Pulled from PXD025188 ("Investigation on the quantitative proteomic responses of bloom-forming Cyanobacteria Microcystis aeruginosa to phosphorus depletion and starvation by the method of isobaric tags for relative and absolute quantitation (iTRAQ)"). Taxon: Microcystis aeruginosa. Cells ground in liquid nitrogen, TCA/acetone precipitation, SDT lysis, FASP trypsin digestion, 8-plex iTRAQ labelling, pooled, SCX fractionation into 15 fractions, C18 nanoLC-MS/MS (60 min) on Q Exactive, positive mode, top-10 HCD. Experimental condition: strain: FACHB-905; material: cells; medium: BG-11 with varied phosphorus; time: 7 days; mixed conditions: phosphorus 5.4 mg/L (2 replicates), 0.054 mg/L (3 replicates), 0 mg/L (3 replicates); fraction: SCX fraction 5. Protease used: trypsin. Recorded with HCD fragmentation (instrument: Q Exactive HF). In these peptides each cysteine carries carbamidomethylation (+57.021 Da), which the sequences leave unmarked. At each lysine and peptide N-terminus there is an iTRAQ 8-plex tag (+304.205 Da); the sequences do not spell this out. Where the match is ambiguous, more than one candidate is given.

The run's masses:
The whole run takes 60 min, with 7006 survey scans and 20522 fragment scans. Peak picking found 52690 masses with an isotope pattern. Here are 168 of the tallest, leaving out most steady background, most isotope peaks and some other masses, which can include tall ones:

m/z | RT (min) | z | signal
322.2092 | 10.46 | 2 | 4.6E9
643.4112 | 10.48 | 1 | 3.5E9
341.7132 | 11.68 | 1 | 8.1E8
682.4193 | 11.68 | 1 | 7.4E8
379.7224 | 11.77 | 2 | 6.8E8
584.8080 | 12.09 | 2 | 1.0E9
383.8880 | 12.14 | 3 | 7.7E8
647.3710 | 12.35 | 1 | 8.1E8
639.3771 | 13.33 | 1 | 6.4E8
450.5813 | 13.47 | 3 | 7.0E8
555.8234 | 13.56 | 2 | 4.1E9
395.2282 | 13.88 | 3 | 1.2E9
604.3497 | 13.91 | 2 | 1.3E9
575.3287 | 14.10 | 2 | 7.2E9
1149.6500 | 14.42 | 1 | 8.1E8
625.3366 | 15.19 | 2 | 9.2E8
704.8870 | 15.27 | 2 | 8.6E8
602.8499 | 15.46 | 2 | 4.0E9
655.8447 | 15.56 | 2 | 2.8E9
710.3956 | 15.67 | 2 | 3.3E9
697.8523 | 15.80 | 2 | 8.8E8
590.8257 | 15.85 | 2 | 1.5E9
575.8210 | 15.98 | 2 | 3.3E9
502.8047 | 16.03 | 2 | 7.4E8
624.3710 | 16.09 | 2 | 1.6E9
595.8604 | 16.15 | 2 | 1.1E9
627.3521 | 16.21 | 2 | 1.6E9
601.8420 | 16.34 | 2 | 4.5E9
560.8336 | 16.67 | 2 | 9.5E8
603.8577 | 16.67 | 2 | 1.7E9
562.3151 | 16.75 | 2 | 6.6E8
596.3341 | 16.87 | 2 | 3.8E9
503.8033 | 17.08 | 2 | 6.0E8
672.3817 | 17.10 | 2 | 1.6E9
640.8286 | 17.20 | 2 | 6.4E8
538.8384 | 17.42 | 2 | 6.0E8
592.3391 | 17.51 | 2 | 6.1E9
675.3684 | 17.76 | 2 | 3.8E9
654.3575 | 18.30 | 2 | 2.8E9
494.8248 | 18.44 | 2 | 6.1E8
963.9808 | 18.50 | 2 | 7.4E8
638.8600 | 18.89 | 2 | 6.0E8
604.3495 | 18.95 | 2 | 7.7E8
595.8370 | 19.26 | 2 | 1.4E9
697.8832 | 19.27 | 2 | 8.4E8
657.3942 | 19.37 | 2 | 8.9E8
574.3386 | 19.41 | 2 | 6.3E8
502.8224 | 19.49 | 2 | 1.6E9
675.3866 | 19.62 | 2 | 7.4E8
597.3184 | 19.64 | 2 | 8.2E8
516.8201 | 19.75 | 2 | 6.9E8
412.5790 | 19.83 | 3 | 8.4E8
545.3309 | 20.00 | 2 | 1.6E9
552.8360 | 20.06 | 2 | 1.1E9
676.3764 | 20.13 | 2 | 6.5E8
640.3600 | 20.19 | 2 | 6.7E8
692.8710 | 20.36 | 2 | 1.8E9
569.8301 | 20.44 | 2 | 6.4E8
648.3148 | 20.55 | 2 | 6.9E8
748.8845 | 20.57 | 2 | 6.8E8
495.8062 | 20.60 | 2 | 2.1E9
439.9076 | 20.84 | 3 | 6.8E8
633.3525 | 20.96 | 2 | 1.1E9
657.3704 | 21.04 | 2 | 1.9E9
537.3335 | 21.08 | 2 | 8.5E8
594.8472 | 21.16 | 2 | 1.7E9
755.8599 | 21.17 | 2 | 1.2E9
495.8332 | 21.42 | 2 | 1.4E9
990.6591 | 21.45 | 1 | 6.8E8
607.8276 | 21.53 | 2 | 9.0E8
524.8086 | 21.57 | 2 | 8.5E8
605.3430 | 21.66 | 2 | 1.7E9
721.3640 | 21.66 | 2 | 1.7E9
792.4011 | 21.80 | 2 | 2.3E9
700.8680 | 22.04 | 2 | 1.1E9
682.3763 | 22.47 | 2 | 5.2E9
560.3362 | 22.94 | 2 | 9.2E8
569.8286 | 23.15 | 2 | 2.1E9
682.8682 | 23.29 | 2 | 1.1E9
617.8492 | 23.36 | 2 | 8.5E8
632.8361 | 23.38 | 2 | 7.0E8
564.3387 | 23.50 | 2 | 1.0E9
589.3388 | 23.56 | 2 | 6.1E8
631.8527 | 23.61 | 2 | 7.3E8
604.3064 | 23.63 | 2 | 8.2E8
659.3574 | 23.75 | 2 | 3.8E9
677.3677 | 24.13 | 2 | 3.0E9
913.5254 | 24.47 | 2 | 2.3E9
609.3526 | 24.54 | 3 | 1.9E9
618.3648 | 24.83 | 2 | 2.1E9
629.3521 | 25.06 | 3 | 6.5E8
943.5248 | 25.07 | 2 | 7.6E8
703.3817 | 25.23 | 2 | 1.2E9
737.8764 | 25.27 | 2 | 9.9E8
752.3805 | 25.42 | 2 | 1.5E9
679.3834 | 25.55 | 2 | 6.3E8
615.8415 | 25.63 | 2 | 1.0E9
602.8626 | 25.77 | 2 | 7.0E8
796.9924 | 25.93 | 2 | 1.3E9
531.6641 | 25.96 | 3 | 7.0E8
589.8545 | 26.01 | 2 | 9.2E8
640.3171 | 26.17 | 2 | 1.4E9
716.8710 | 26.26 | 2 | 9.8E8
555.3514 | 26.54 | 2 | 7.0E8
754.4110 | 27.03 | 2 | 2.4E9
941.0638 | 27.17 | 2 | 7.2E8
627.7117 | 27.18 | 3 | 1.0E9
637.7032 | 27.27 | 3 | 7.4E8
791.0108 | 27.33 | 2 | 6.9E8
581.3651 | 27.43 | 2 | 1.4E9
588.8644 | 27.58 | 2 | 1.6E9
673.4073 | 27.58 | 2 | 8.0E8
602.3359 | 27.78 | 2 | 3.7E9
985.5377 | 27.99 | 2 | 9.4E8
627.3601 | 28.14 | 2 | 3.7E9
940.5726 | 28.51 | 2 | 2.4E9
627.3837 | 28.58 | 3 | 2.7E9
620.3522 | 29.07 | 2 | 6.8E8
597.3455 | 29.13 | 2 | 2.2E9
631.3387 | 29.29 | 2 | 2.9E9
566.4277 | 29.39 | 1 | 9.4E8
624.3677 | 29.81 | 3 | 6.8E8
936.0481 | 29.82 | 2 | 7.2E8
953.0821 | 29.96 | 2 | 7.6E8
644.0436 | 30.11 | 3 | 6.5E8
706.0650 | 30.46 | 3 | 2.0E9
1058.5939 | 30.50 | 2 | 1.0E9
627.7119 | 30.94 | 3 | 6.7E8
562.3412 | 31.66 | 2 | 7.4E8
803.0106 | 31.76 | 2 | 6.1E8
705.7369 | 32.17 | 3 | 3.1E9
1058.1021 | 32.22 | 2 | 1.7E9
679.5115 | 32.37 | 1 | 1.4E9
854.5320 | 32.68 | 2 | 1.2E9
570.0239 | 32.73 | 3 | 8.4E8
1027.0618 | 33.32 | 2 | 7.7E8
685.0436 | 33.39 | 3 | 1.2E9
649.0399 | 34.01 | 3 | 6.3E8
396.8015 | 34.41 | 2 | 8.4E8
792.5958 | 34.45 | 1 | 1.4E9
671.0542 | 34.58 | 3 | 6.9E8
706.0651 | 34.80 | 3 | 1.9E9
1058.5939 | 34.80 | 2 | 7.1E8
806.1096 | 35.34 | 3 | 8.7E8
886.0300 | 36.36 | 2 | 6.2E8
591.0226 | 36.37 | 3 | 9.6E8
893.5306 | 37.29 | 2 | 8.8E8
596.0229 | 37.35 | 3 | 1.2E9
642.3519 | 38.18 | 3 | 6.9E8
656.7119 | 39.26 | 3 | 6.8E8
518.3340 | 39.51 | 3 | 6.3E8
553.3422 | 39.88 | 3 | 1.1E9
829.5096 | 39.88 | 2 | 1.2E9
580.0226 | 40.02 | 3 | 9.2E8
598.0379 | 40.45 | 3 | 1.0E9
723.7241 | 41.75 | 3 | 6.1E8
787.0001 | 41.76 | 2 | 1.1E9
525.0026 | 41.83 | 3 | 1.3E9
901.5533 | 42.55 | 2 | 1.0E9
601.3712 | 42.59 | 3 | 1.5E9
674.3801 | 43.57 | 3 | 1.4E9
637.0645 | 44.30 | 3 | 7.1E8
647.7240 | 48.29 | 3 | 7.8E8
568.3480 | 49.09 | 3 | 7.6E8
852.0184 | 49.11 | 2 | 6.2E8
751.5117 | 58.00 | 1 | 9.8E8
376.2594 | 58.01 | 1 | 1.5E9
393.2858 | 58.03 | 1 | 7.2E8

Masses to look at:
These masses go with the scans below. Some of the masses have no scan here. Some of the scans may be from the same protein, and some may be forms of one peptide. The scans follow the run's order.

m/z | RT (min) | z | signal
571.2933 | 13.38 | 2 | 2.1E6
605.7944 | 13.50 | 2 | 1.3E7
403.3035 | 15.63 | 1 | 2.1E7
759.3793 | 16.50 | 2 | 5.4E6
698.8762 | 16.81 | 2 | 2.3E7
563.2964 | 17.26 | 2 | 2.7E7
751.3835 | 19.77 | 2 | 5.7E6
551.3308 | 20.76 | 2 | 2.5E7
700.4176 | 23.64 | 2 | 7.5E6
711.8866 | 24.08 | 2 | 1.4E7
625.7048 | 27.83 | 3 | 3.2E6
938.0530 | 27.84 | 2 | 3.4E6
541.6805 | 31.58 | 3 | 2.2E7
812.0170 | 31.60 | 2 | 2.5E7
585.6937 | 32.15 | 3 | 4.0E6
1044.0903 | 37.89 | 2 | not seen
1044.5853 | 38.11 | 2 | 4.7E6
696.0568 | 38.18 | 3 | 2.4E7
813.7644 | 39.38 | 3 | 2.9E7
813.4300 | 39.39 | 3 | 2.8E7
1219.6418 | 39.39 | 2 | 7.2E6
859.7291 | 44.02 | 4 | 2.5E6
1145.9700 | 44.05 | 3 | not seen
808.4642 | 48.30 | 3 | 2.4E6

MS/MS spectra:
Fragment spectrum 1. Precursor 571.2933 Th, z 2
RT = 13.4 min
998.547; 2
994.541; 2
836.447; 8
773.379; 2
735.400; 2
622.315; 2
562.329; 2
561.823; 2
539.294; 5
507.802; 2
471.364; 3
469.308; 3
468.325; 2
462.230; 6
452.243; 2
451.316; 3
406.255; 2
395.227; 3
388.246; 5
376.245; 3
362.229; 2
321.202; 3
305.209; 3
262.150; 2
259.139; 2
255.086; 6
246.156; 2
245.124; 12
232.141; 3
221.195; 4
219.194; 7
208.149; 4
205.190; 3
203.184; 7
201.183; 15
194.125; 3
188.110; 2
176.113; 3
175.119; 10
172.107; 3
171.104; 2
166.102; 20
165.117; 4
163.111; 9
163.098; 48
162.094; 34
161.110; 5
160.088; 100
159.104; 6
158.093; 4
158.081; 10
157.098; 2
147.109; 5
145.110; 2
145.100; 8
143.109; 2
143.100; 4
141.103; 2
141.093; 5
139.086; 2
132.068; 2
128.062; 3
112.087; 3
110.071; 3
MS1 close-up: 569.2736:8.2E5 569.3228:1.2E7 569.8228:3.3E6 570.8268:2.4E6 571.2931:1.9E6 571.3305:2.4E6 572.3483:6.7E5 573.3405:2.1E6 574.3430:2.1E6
Marked peaks: 175.119 -> y1 +R; 232.141 -> y2 +G; 462.230 -> y4 +TE; 452.243 -> b1 +M(+15.99); 158.093 -> y1-NH3; 539.294 -> parent-CH4SO++; 112.087 -> imm(R-NH3)
Match: M(+15.99)IDTEGR (confidence 90%)
Source protein: Large ribosomal subunit protein bL31 (rpmE, B0JY33)

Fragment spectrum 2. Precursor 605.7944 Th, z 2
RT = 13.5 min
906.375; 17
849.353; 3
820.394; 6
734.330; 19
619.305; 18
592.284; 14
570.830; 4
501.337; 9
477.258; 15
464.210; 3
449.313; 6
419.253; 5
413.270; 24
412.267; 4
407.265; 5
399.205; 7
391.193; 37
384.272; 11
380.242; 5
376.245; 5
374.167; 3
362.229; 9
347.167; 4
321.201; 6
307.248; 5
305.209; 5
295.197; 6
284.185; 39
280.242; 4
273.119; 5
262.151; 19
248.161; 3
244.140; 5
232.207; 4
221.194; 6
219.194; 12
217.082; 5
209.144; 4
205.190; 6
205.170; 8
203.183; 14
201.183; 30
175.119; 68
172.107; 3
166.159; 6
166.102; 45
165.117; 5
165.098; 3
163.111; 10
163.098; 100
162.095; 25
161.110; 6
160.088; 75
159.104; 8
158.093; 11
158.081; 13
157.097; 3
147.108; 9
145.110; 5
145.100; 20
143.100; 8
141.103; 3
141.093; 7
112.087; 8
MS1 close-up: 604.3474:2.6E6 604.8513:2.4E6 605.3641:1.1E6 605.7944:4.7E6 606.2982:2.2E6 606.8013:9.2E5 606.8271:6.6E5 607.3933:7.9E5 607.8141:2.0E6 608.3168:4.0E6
Marked peaks: 175.119 -> y1 +R; 391.193 -> y3 +TD; 619.305 -> y5 +ID; 734.330 -> y6 +D; 849.353 -> y7 +N(+0.98); 362.229 -> b1 +G; 477.258 -> b2 +N(+0.98); 592.284 -> b3 +D; 820.394 -> b5 +ID; 158.093 -> y1-NH3; 273.119 -> y2-NH3; 374.167 -> y3-NH3; 112.087 -> imm(R-NH3); 305.209 -> intact tag
Match: GN(+0.98)DIDTDR (confidence 99%)
Source protein: 3-isopropylmalate dehydratase small subunit (leuD, B0JNT2)

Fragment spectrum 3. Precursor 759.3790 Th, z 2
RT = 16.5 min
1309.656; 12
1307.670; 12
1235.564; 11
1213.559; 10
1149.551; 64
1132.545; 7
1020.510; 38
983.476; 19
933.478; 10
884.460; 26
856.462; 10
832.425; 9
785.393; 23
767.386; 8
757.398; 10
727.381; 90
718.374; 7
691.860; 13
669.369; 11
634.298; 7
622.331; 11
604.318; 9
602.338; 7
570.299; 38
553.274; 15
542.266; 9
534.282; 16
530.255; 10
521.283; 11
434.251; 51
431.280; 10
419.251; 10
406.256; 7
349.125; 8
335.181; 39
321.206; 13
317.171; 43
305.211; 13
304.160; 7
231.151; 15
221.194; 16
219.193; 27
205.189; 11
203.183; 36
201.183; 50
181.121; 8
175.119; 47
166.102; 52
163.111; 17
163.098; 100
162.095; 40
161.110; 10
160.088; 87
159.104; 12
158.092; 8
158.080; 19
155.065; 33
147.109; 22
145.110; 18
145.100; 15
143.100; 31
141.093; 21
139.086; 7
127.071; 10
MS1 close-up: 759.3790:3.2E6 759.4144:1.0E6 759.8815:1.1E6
Marked peaks: 175.119 -> y1 +R; 634.298 -> y5; 434.251 -> b1 +E; 521.283 -> b2 +S; 622.331 -> b3 +T; 785.393 -> b4 +Y; 884.460 -> b5 +V; 158.092 -> y1-NH3; 570.299 -> y5-CH4SO; 832.425 -> y7-CH4SO; 933.478 -> y8-CH4SO; 1020.510 -> y9-CH4SO; 604.318 -> b3-H2O; 767.386 -> b4-H2O; 406.256 -> a1; 757.398 -> a4; 856.462 -> a5; 727.381 -> parent-CH4SO++; 305.211 -> intact tag
Match: ESTYVPM(+15.99)NTR (confidence 90%)
Source protein: Mannose-6-phosphate isomerase (MAE_36870, B0JNS9)

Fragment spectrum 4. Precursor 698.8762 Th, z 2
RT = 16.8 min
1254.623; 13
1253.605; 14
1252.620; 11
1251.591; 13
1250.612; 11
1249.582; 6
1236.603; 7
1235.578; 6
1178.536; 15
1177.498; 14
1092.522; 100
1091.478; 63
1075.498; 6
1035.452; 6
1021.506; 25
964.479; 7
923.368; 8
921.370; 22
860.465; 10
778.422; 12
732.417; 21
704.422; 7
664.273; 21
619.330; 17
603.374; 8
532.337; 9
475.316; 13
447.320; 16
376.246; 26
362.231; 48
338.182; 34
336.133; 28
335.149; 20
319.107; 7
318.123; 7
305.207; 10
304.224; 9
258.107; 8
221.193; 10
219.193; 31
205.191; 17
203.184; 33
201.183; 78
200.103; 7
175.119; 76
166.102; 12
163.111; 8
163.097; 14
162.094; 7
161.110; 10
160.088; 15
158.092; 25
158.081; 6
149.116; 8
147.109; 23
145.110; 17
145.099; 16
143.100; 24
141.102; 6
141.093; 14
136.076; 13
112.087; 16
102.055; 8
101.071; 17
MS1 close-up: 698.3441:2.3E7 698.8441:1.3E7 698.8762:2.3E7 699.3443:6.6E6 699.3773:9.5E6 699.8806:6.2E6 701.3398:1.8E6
Marked peaks: 175.119 -> y1 +R; 778.422 -> y6; 964.479 -> y8 +GE; 1021.506 -> y9 +G; 376.246 -> b1 +A; 619.330 -> b4 +GGE; 732.417 -> b5 +I; 860.465 -> b6 +Q; 158.092 -> y1-NH3; 704.422 -> a5; 101.071 -> imm(Q); 102.055 -> imm(E); 112.087 -> imm(R-NH3); 136.076 -> imm(Y)
Match: AGGEIQYQAR (confidence 99%)
Source protein: prolycopene isomerase (crtH, B0JT14)

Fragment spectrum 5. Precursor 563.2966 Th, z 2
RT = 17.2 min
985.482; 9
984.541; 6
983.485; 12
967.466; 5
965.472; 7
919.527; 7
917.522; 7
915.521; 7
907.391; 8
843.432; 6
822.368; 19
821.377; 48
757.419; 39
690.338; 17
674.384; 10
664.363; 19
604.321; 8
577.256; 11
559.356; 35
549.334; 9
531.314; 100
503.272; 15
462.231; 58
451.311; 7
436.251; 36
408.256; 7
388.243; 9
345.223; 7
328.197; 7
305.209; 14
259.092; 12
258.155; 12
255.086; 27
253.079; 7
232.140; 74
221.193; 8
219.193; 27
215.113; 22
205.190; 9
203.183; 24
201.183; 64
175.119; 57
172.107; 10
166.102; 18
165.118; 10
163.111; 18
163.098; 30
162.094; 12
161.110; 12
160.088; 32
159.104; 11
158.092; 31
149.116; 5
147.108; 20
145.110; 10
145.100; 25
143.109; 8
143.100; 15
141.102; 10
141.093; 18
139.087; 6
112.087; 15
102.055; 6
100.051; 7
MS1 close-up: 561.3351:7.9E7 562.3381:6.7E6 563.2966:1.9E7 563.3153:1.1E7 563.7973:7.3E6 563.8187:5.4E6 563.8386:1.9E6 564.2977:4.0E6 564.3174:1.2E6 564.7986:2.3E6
Against scan 1, the neutral mass is about 15.99 Da lighter. Recurring here: that scan's y1, y2 and y4. Moved by the same mass: scan 1's b1 to 436.251.
Marked peaks: 175.119 -> y1 +R; 232.140 -> y2 +G; 462.231 -> y4 +TE; 577.256 -> y5 +D; 690.338 -> y6 +I; 436.251 -> b1 +M; 549.334 -> b2 +I; 664.363 -> b3 +D; 158.092 -> y1-NH3; 215.113 -> y2-NH3; 408.256 -> a1; 102.055 -> imm(E); 112.087 -> imm(R-NH3); 305.209 -> intact tag
Match: MIDTEGR (confidence 98%)
Source protein: Large ribosomal subunit protein bL31 (rpmE, B0JY33)

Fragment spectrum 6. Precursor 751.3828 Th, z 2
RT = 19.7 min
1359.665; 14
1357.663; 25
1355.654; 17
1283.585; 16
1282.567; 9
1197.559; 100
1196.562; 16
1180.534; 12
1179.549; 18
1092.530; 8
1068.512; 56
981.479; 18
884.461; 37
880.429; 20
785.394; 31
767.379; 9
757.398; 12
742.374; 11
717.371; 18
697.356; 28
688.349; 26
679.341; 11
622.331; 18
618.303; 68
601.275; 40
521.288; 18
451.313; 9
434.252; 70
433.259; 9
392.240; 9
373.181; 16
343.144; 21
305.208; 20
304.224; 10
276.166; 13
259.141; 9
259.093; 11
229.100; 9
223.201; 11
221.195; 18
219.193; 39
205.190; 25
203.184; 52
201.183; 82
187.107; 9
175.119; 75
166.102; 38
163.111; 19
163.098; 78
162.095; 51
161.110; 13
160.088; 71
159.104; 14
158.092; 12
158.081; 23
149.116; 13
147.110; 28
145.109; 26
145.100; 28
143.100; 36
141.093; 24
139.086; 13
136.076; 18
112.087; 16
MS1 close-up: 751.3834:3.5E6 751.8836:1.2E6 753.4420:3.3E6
Relative to scan 3, the neutral mass is about 15.99 Da lighter. Recurring here: scan 3's b1, b2, b3, b4, b5 and y1. Moved by the same mass: that scan's y5 to 618.303.
Marked peaks: 175.119 -> y1 +R; 276.166 -> y2 +T; 618.303 -> y5 +PMN; 717.371 -> y6 +V; 880.429 -> y7 +Y; 981.479 -> y8 +T; 1068.512 -> y9 +S; 434.252 -> b1 +E; 521.288 -> b2 +S; 622.331 -> b3 +T; 785.394 -> b4 +Y; 884.461 -> b5 +V; 158.092 -> y1-NH3; 259.141 -> y2-NH3; 373.181 -> y3-NH3; 601.275 -> y5-NH3; 767.379 -> b4-H2O; 757.398 -> a4; 742.374 -> parent-H2O++; 343.144 -> internal PMN; 112.087 -> imm(R-NH3); 136.076 -> imm(Y)
Match: ESTYVPMNTR (confidence 99%)
Source protein: Mannose-6-phosphate isomerase (MAE_36870, B0JNS9)

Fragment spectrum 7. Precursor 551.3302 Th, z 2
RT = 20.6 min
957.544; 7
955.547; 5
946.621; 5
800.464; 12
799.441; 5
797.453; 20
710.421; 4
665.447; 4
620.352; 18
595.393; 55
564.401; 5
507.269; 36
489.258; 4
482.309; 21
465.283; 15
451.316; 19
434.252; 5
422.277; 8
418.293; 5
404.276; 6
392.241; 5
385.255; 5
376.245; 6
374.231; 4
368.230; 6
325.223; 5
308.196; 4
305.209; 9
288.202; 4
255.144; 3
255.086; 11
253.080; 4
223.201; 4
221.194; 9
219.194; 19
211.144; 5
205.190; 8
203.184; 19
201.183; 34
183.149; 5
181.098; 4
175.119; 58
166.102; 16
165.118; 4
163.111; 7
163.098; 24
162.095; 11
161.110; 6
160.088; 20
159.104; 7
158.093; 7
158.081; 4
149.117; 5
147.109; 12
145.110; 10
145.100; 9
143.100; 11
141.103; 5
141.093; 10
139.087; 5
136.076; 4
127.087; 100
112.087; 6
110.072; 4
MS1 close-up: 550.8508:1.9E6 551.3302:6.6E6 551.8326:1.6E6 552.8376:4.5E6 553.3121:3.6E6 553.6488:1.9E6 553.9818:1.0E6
Marked peaks: 175.119 -> y1 +R; 288.202 -> y2 +L; 385.255 -> y3 +P; 482.309 -> y4 +P; 710.421 -> y6 +VE; 392.241 -> b1 +S; 620.352 -> b3 +VE; 158.093 -> y1-NH3; 368.230 -> y3-NH3; 465.283 -> y4-NH3; 112.087 -> imm(R-NH3)
Match: SVEPPLR (confidence 99%)
Source protein: Uncharacterized protein (MAE_04710, B0JNC9)

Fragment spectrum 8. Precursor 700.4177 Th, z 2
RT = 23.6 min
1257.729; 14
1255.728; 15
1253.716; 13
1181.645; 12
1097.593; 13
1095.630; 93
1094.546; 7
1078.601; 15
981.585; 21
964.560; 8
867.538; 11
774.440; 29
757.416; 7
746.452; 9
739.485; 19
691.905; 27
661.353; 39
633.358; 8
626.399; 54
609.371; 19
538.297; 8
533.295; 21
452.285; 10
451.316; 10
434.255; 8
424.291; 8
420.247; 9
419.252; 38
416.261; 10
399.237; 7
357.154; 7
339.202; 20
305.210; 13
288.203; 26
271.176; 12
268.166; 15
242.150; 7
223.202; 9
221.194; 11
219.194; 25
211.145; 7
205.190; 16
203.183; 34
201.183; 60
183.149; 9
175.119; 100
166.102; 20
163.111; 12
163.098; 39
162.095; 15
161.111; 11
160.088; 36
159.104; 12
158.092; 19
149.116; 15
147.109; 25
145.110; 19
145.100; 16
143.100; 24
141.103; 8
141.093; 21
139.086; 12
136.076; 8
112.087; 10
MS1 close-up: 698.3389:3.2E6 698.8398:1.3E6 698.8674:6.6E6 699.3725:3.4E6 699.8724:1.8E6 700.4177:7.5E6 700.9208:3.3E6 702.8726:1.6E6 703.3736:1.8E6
Marked peaks: 175.119 -> y1 +R; 288.203 -> y2 +I; 416.261 -> y4 +GA; 626.399 -> y6 +PL; 739.485 -> y7 +L; 867.538 -> y8 +Q; 981.585 -> y9 +N; 419.252 -> b1 +N; 533.295 -> b2 +N; 661.353 -> b3 +Q; 774.440 -> b4 +L; 158.092 -> y1-NH3; 271.176 -> y2-NH3; 399.237 -> y4-NH3; 609.371 -> y6-NH3; 964.560 -> y9-NH3; 757.416 -> b4-NH3; 633.358 -> a3; 691.905 -> parent-NH3++; 183.149 -> internal LP-CO; 211.145 -> internal LP; 242.150 -> internal QL; 268.166 -> internal PLG; 339.202 -> internal QLP; 452.285 -> internal QLPL; 112.087 -> imm(R-NH3); 305.210 -> intact tag
Match: NNQLPLGAIR (confidence 99%)
Source protein: Phosphodiester glycosidase domain-containing protein (MAE_54360, B0JGJ2)

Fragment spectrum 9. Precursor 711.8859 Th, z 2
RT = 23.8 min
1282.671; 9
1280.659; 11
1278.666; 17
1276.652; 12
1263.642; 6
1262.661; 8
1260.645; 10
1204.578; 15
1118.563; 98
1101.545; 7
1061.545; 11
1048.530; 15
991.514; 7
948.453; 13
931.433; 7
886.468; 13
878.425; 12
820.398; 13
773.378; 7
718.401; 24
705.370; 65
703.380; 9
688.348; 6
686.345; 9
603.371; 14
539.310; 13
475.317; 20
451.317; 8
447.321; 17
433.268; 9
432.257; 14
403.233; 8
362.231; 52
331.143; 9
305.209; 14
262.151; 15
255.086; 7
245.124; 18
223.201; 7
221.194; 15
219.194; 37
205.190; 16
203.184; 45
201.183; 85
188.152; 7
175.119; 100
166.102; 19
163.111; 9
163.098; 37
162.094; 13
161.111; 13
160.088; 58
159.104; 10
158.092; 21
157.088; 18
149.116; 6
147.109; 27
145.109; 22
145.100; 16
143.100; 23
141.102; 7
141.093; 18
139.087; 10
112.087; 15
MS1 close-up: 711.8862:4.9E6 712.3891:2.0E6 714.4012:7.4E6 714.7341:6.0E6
Marked peaks: 175.119 -> y1 +R; 262.151 -> y2 +S; 432.257 -> y4 +GI; 705.370 -> y6 +CL; 820.398 -> y7 +D; 948.453 -> y8 +Q; 1061.545 -> y9 +L; 362.231 -> b1 +G; 475.317 -> b2 +L; 603.371 -> b3 +Q; 718.401 -> b4 +D; 878.425 -> b5 +C; 991.514 -> b6 +L; 1048.530 -> b7 +G; 158.092 -> y1-NH3; 245.124 -> y2-NH3; 688.348 -> y6-NH3; 931.433 -> y8-NH3; 447.321 -> a2; 703.380 -> parent-NH3++; 331.143 -> internal CLG; 112.087 -> imm(R-NH3); 305.209 -> intact tag
Match: GLQDCLGISR (confidence 99%)
Source protein: Uncharacterized protein (MAE_04710, B0JNC9)

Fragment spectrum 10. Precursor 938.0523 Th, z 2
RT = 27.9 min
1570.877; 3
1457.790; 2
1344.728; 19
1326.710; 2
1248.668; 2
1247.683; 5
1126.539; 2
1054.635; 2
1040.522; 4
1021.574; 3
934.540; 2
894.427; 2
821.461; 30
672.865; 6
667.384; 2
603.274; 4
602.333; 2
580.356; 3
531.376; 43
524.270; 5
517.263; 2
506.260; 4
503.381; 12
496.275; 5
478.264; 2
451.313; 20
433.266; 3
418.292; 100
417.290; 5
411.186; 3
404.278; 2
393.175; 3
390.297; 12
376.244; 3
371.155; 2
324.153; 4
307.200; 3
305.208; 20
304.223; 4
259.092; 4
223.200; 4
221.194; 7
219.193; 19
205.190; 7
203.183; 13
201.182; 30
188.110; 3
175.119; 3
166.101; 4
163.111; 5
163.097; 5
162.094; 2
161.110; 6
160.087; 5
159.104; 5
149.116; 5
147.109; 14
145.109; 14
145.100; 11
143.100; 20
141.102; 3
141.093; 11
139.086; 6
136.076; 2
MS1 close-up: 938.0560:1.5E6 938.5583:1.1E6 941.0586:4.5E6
Marked peaks: 451.313 -> y1 +K; 580.356 -> y2 +E; 667.384 -> y3 +S; 821.461 -> y5 +PG; 934.540 -> y6 +L; 1021.574 -> y7 +S; 1247.683 -> y9 +PE; 1344.728 -> y10 +P; 672.865 -> y10++; 1457.790 -> y11 +L; 418.292 -> b1 +L; 531.376 -> b2 +L; 1054.635 -> b7; 1326.710 -> y10-H2O; 390.297 -> a1; 503.381 -> a2; 324.153 -> internal PPE; 371.155 -> internal PGSE; 411.186 -> internal PPES; 524.270 -> internal PPESL; 305.208 -> intact tag
Match: LLPPESLPGSEK (confidence 99%)
Source protein: prolycopene isomerase (crtH, B0JT14)

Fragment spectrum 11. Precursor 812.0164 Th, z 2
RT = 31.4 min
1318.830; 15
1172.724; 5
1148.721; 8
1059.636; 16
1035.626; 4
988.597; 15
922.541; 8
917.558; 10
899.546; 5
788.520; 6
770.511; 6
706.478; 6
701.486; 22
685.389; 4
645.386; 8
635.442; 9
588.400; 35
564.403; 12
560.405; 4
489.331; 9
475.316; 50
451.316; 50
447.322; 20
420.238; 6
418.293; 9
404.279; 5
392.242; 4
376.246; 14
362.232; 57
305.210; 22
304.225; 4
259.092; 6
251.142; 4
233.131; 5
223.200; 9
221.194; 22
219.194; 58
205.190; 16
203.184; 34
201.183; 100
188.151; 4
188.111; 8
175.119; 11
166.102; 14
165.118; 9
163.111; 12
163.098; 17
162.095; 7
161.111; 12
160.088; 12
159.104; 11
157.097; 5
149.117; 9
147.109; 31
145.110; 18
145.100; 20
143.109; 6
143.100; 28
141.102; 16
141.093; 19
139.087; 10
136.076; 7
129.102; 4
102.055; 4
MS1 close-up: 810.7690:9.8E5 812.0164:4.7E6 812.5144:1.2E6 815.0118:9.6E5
Marked peaks: 451.316 -> y1 +K; 564.403 -> y2 +L; 635.442 -> y3 +A; 706.478 -> y4 +A; 922.541 -> y6 +SE; 1035.626 -> y7 +L; 1148.721 -> y8 +L; 362.232 -> b1 +G; 475.316 -> b2 +I; 588.400 -> b3 +L; 701.486 -> b4 +L; 788.520 -> b5 +S; 917.558 -> b6 +E; 988.597 -> b7 +A; 1059.636 -> b8 +A; 1172.724 -> b9 +L; 770.511 -> b5-H2O; 899.546 -> b6-H2O; 447.322 -> a2; 560.405 -> a3; 102.055 -> imm(E)
Match: GILLSEAALK (confidence 99%)
Source protein: HesB/YadR/YfhF family protein (MAE_52040, B0JXY8)

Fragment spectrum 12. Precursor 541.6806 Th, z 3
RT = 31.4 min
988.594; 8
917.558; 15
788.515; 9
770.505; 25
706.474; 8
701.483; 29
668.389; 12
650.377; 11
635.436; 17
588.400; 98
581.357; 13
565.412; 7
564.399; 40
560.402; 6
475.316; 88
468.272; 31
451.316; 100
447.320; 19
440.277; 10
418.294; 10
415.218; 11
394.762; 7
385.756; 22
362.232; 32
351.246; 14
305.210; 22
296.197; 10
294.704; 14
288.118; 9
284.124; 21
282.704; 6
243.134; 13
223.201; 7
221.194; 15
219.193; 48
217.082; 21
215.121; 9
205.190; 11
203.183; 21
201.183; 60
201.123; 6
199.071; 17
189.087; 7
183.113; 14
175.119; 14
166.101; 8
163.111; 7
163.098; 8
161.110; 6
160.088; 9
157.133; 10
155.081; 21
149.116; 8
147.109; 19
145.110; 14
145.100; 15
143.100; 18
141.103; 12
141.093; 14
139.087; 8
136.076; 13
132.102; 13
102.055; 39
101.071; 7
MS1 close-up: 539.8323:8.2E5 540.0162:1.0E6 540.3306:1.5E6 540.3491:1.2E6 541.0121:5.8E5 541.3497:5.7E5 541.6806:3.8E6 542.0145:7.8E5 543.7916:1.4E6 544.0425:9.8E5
The same neutral mass as scan 11, in a different charge state and at about the same time. Recurring here: that scan's b4, b5, b6, b7, y1, y2, y3 and y4.
Marked peaks: 451.316 -> y1 +K; 564.399 -> y2 +L; 282.704 -> y2++; 635.436 -> y3 +A; 706.474 -> y4 +A; 362.232 -> b1 +G; 475.316 -> b2 +I; 588.400 -> b3 +L; 701.483 -> b4 +L; 788.515 -> b5 +S; 917.558 -> b6 +E; 988.594 -> b7 +A; 770.505 -> b5-H2O; 447.320 -> a2; 560.402 -> a3; 183.113 -> internal LS-H2O; 189.087 -> internal SE-CO; 199.071 -> internal SE-H2O; 201.123 -> internal LS; 217.082 -> internal SE; 288.118 -> internal SEA; 102.055 -> imm(E); 305.210 -> intact tag
Match: GILLSEAALK (confidence 99%)
Source protein: HesB/YadR/YfhF family protein (MAE_52040, B0JXY8)

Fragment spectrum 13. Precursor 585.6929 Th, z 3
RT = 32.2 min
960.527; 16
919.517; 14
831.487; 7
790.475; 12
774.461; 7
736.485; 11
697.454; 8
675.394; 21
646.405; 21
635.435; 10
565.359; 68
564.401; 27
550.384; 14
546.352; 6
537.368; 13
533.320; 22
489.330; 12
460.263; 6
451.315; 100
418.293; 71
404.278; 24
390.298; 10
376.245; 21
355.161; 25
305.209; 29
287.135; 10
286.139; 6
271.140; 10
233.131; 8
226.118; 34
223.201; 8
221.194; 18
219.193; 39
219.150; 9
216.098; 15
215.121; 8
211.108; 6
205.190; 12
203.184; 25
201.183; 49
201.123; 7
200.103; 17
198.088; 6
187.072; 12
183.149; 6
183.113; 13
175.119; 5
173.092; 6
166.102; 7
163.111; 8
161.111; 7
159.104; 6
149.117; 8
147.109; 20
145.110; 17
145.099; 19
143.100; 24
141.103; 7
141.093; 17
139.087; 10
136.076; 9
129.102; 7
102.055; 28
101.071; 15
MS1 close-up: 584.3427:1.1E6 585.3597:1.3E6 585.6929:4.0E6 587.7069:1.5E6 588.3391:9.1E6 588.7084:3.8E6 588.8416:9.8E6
Marked peaks: 451.315 -> y1 +K; 564.401 -> y2 +L; 635.435 -> y3 +A; 736.485 -> y4 +T; 418.293 -> b1 +I; 565.359 -> b2 +F; 790.475 -> b4 +PQ; 919.517 -> b5 +E; 390.298 -> a1; 537.368 -> a2; 355.161 -> internal PQE; 101.071 -> imm(Q); 102.055 -> imm(E); 305.209 -> intact tag
Match: IFPQEVTALK isolated at M+1 (confidence 99%)
Source protein: Uncharacterized protein (MAE_20470, B0JXP2)

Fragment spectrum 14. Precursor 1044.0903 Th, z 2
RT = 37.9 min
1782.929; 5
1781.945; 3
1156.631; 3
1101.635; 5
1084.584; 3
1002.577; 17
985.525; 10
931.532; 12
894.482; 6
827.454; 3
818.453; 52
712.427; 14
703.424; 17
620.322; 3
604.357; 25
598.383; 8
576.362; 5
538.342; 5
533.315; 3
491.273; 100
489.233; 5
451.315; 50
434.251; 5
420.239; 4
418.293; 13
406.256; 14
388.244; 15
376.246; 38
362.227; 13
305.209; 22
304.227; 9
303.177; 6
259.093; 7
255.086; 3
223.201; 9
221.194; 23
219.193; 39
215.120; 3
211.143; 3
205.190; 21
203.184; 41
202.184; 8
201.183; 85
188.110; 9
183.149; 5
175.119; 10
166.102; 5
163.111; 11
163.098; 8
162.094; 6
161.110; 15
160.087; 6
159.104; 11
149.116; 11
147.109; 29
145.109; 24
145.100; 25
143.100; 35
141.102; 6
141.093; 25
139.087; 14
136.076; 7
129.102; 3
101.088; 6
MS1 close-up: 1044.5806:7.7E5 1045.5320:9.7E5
Marked peaks: 451.315 -> y1 +K; 598.383 -> y2 +F; 712.427 -> y3 +N; 827.454 -> y4 +D; 985.525 -> y6 +SA; 1084.584 -> y7 +V; 376.246 -> b1 +A; 491.273 -> b2 +D; 604.357 -> b3 +I; 703.424 -> b4 +V; 818.453 -> b5 +D; 931.532 -> b6 +I; 1002.577 -> b7 +A; 1101.635 -> b8 +V; 576.362 -> a3; 305.209 -> intact tag
Match: ADIVDIAVSADNFK isolated at M+1 (confidence 99%)
Source protein: Beta-Ig-H3/fasciclin (MAE_54040, B0JGG0)

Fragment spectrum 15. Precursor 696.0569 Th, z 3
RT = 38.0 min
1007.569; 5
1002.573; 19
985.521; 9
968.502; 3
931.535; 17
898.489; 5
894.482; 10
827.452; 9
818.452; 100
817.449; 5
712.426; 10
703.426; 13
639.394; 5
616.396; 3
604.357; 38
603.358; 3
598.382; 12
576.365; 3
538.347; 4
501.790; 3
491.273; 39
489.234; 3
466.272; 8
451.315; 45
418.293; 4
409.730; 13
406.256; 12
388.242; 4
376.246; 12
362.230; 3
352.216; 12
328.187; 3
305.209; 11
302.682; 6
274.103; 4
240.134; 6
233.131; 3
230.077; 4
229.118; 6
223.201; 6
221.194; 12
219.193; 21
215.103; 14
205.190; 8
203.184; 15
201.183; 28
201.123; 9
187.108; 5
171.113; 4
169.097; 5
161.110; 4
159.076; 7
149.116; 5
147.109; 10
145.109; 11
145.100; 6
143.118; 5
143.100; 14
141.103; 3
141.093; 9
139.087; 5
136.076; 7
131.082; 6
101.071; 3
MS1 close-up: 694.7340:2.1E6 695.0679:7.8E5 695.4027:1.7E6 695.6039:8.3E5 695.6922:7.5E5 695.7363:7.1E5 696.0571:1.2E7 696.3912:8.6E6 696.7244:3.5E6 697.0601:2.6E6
Marked peaks: 451.315 -> y1 +K; 598.382 -> y2 +F; 712.426 -> y3 +N; 827.452 -> y4 +D; 898.489 -> y5 +A; 985.521 -> y6 +S; 376.246 -> b1 +A; 491.273 -> b2 +D; 604.357 -> b3 +I; 703.426 -> b4 +V; 818.452 -> b5 +D; 931.535 -> b6 +I; 1002.573 -> b7 +A; 968.502 -> y6-NH3; 576.365 -> a3; 131.082 -> internal SA-CO; 143.118 -> internal AV-CO; 159.076 -> internal SA; 169.097 -> internal VS-H2O; 171.113 -> internal AV; 187.108 -> internal VS; 201.123 -> internal DI-CO; 215.103 -> internal VD; 229.118 -> internal DI; 230.077 -> internal DN; 274.103 -> internal SAD; 328.187 -> internal DIV; 305.209 -> intact tag
Match: ADIVDIAVSADNFK (confidence 99%)
Source protein: Beta-Ig-H3/fasciclin (MAE_54040, B0JGG0)

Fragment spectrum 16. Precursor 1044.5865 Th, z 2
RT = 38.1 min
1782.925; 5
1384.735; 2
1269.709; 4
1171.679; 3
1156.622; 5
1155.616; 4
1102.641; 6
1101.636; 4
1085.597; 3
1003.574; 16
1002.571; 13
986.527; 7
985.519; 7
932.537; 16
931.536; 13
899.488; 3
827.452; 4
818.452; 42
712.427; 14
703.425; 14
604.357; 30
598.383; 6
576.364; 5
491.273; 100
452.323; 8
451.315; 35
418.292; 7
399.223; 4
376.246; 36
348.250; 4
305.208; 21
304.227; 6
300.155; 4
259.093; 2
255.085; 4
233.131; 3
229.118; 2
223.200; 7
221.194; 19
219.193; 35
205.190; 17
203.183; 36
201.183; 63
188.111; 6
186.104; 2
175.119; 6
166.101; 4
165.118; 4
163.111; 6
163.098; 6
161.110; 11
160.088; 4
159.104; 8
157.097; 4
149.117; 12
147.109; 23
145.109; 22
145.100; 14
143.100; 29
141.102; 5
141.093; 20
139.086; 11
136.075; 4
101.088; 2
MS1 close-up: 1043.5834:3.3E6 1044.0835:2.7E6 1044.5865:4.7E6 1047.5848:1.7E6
Marked peaks: 451.315 -> y1 +K; 598.383 -> y2 +F; 712.427 -> y3 +N; 827.452 -> y4 +D; 985.519 -> y6 +SA; 1155.616 -> y8 +AV; 376.246 -> b1 +A; 491.273 -> b2 +D; 604.357 -> b3 +I; 703.425 -> b4 +V; 818.452 -> b5 +D; 931.536 -> b6 +I; 1002.571 -> b7 +A; 1101.636 -> b8 +V; 348.250 -> a1; 576.364 -> a3; 300.155 -> internal DIA; 399.223 -> internal VDIA; 305.208 -> intact tag; 932.537 -> b6 M+1; 986.527 -> y6 M+1; 1003.574 -> b7 M+1; 1102.641 -> b8 M+1; 1156.622 -> y8 M+1
Match: ADIVDIAVSADNFK isolated at M+2 (confidence 99%)
Source protein: Beta-Ig-H3/fasciclin (MAE_54040, B0JGG0)

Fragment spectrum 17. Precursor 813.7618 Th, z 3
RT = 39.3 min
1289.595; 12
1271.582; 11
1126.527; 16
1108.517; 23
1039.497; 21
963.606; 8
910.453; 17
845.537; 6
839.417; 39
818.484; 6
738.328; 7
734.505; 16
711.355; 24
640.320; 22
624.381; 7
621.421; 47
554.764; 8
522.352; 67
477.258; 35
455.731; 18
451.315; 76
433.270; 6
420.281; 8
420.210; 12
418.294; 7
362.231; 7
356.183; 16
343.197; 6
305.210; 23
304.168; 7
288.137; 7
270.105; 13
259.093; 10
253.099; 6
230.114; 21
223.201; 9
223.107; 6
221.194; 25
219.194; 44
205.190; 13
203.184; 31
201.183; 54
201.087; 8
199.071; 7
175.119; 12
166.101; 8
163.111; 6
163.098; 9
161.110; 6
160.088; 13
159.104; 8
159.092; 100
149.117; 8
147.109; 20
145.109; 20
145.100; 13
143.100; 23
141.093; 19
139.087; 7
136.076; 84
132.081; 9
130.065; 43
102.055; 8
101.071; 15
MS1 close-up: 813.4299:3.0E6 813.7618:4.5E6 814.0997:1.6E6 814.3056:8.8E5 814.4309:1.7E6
Marked peaks: 451.315 -> y1 +K; 522.352 -> y2 +A; 621.421 -> y3 +V; 734.505 -> y4 +L; 963.606 -> y6 +TQ; 362.231 -> b1 +G; 477.258 -> b2 +D; 640.320 -> b3 +Y; 711.355 -> b4 +A; 839.417 -> b5 +Q; 910.453 -> b6 +A; 1039.497 -> b7 +E; 1126.527 -> b8 +S; 1289.595 -> b9 +Y; 845.537 -> y5-NH3; 1108.517 -> b8-H2O; 1271.582 -> b9-H2O; 201.087 -> internal AE; 230.114 -> internal TQ; 343.197 -> internal TQL; 101.071 -> imm(Q); 102.055 -> imm(E); 136.076 -> imm(Y); 159.092 -> imm(W); 305.210 -> intact tag
Match: GDYAQAESYWTQLVAK isolated at M+1 (confidence 99%)
Source protein: Tetratricopeptide repeat protein (MAE_00070, B0JFN5)

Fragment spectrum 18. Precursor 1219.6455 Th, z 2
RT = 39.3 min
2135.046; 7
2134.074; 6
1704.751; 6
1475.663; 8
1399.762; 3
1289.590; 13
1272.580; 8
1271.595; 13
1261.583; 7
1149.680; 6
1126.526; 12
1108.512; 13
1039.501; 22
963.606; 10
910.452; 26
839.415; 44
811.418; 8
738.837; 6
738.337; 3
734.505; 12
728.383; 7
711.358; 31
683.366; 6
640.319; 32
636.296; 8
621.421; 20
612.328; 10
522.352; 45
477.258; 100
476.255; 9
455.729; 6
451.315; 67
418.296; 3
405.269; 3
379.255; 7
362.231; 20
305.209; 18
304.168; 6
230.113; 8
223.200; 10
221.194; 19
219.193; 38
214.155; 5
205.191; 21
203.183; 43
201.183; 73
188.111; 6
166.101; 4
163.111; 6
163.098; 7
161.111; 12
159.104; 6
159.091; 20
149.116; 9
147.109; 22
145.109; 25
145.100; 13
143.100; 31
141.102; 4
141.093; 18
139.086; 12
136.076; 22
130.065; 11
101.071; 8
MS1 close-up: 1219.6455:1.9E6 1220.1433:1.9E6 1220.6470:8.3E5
Marked peaks: 451.315 -> y1 +K; 522.352 -> y2 +A; 621.421 -> y3 +V; 734.505 -> y4 +L; 963.606 -> y6 +TQ; 1149.680 -> y7 +W; 362.231 -> b1 +G; 477.258 -> b2 +D; 640.319 -> b3 +Y; 711.358 -> b4 +A; 839.415 -> b5 +Q; 910.452 -> b6 +A; 1039.501 -> b7 +E; 1126.526 -> b8 +S; 1289.590 -> b9 +Y; 1475.663 -> b10 +W; 1108.512 -> b8-H2O; 612.328 -> a3; 683.366 -> a4; 811.418 -> a5; 1261.583 -> a9; 230.113 -> internal TQ; 101.071 -> imm(Q); 136.076 -> imm(Y); 159.091 -> imm(W); 305.209 -> intact tag
Match: GDYAQAESYWTQLVAK (confidence 99%)
Source protein: Tetratricopeptide repeat protein (MAE_00070, B0JFN5)

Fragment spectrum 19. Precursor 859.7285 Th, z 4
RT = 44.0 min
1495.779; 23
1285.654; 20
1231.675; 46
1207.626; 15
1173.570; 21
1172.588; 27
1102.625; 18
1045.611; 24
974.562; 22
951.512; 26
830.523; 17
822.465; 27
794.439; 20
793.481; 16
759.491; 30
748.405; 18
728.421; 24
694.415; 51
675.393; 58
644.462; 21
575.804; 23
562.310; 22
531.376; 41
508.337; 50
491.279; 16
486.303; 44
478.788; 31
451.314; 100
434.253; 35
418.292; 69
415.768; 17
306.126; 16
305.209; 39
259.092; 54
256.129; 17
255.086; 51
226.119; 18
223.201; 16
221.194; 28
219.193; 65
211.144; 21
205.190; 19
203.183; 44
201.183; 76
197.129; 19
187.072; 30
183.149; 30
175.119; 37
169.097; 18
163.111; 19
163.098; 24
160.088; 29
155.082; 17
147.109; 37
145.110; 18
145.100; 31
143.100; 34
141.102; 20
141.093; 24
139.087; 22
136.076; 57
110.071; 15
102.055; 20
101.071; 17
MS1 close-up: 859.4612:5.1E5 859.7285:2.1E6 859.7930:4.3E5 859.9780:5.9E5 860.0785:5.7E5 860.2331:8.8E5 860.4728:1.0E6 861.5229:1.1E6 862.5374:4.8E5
Marked peaks: 175.119 -> y1 +R; 486.303 -> y4 +PIT; 794.439 -> y7 +GNH; 1172.588 -> y10 +TNY; 1285.654 -> y11 +I; 1495.779 -> y13 +PI; 748.405 -> y13++; 418.292 -> b1 +I; 531.376 -> b2 +I; 644.462 -> b3 +I; 759.491 -> b4 +D; 830.523 -> b5 +A; 974.562 -> b7 +SG; 1045.611 -> b8 +A; 1102.625 -> b9 +G; 1231.675 -> b10 +E; 226.119 -> internal GPA; 256.129 -> internal PAS; 102.055 -> imm(E); 110.071 -> imm(H); 136.076 -> imm(Y); 305.209 -> intact tag
Match: IIIDASGAGEIIGLGPASPIITNYGNHPITR isolated at M+1 (confidence 90%)
Source protein: Uncharacterized protein (MAE_20470, B0JXP2)

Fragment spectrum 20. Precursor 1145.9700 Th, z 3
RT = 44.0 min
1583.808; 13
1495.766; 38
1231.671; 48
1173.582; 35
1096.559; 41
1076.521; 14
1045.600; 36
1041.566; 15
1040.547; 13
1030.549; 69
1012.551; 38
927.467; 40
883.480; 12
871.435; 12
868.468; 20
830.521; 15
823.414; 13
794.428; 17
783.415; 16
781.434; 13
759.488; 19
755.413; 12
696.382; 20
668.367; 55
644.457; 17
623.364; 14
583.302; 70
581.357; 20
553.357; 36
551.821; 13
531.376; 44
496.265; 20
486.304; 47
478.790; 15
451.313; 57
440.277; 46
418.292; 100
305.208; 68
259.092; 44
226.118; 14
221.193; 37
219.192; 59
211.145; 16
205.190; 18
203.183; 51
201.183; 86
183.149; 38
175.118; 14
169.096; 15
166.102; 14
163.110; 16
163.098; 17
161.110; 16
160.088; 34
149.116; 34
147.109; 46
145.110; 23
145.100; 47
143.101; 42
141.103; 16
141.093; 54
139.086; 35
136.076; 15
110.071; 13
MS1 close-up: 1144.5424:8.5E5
Marked peaks: 175.118 -> y1 +R; 486.304 -> y4 +PIT; 623.364 -> y5 +H; 794.428 -> y7 +GN; 1495.766 -> y13; 418.292 -> b1 +I; 531.376 -> b2 +I; 644.457 -> b3 +I; 759.488 -> b4 +D; 830.521 -> b5 +A; 1045.600 -> b8 +SGA; 1231.671 -> b10 +GE; 783.415 -> y14-NH3++; 226.118 -> internal GPA; 110.071 -> imm(H); 136.076 -> imm(Y); 305.208 -> intact tag
Match: IIIDASGAGEIIGLGPASPIITNYGNHPITR isolated at M+1 (confidence 80%) / IIIDASGAGEIIGLGPASPIITN(+0.98)YGNHPITR (confidence 5%) / something unlisted (confidence 15%)
A deamidated peptide is hard to tell from a heavier isotope of the unmodified one.
Source protein: Uncharacterized protein (MAE_20470, B0JXP2)

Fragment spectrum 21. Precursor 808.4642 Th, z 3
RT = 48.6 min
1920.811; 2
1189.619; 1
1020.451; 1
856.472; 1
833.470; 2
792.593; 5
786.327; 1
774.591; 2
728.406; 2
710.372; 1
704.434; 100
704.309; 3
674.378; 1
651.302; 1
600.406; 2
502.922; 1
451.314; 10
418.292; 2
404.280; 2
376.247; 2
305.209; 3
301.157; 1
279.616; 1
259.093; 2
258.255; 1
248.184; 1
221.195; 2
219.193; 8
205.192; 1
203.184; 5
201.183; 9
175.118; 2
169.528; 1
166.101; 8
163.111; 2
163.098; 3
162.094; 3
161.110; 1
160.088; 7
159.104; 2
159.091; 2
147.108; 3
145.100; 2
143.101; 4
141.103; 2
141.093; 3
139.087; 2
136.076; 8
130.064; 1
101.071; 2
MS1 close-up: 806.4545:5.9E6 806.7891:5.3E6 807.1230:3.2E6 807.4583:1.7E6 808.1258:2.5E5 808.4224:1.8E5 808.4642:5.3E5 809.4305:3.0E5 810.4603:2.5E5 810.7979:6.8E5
Marked peaks: -
Match: unassigned

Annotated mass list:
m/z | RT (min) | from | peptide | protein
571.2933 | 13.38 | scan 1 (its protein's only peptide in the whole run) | M(+15.99)IDTEGR | rpmE (rests on one peptide)
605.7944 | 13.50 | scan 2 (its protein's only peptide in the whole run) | GN(+0.98)DIDTDR | leuD (rests on one peptide)
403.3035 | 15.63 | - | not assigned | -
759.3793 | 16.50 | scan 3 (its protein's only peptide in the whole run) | ESTYVPM(+15.99)NTR | Mannose-6-phosphate isomerase (B0JNS9) (rests on one peptide)
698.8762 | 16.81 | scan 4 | AGGEIQYQAR | crtH
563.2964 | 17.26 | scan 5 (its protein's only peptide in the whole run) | MIDTEGR | rpmE (rests on one peptide)
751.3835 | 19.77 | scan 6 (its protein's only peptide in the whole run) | ESTYVPMNTR | Mannose-6-phosphate isomerase (B0JNS9) (rests on one peptide)
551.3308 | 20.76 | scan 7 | SVEPPLR | Uncharacterized protein (B0JNC9)
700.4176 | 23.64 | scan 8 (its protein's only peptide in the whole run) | NNQLPLGAIR | Phosphodiester glycosidase domain-containing protein (B0JGJ2) (rests on one peptide)
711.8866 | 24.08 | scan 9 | GLQDCLGISR | Uncharacterized protein (B0JNC9)
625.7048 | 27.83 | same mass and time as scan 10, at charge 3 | LLPPESLPGSEK | crtH
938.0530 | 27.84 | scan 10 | LLPPESLPGSEK | crtH
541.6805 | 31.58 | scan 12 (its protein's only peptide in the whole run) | GILLSEAALK | HesB/YadR/YfhF family protein (B0JXY8) (rests on one peptide)
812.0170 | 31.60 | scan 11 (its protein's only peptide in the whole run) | GILLSEAALK | HesB/YadR/YfhF family protein (B0JXY8) (rests on one peptide)
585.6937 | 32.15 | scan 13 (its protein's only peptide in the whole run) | IFPQEVTALK isolated at M+1 | Uncharacterized protein (B0JXP2) (rests on one peptide)
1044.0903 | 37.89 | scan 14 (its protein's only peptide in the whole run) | ADIVDIAVSADNFK isolated at M+1 | Beta-Ig-H3/fasciclin (B0JGG0) (rests on one peptide)
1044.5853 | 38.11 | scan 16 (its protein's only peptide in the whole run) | ADIVDIAVSADNFK isolated at M+2 | Beta-Ig-H3/fasciclin (B0JGG0) (rests on one peptide)
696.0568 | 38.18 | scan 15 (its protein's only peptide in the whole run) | ADIVDIAVSADNFK | Beta-Ig-H3/fasciclin (B0JGG0) (rests on one peptide)
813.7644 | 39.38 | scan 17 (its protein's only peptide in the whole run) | GDYAQAESYWTQLVAK isolated at M+1 | Tetratricopeptide repeat protein (B0JFN5) (rests on one peptide)
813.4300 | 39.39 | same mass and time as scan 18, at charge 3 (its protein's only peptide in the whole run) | GDYAQAESYWTQLVAK | Tetratricopeptide repeat protein (B0JFN5) (rests on one peptide)
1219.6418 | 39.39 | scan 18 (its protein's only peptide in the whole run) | GDYAQAESYWTQLVAK | Tetratricopeptide repeat protein (B0JFN5) (rests on one peptide)
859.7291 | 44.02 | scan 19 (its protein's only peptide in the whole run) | IIIDASGAGEIIGLGPASPIITNYGNHPITR isolated at M+1 | Uncharacterized protein (B0JXP2) (rests on one peptide)
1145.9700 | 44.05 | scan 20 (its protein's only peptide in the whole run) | IIIDASGAGEIIGLGPASPIITNYGNHPITR isolated at M+1 (uncertain) | Uncharacterized protein (B0JXP2) (rests on one peptide)
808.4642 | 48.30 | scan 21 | not assigned | -

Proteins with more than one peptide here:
- Scans 4 and 10: 2 peptides of prolycopene isomerase (crtH, B0JT14). These scans cover residues 246-255 and 295-306 of its 503 residues.
- Scans 7 and 9: 2 peptides of Uncharacterized protein (MAE_04710, B0JNC9). These scans cover residues 185-191 and 350-359 of its 426 residues.
- Scans 13, 19 and 20: 2 peptides of Uncharacterized protein (MAE_20470, B0JXP2). These scans cover residues 278-287 and 323-353 of its 508 residues.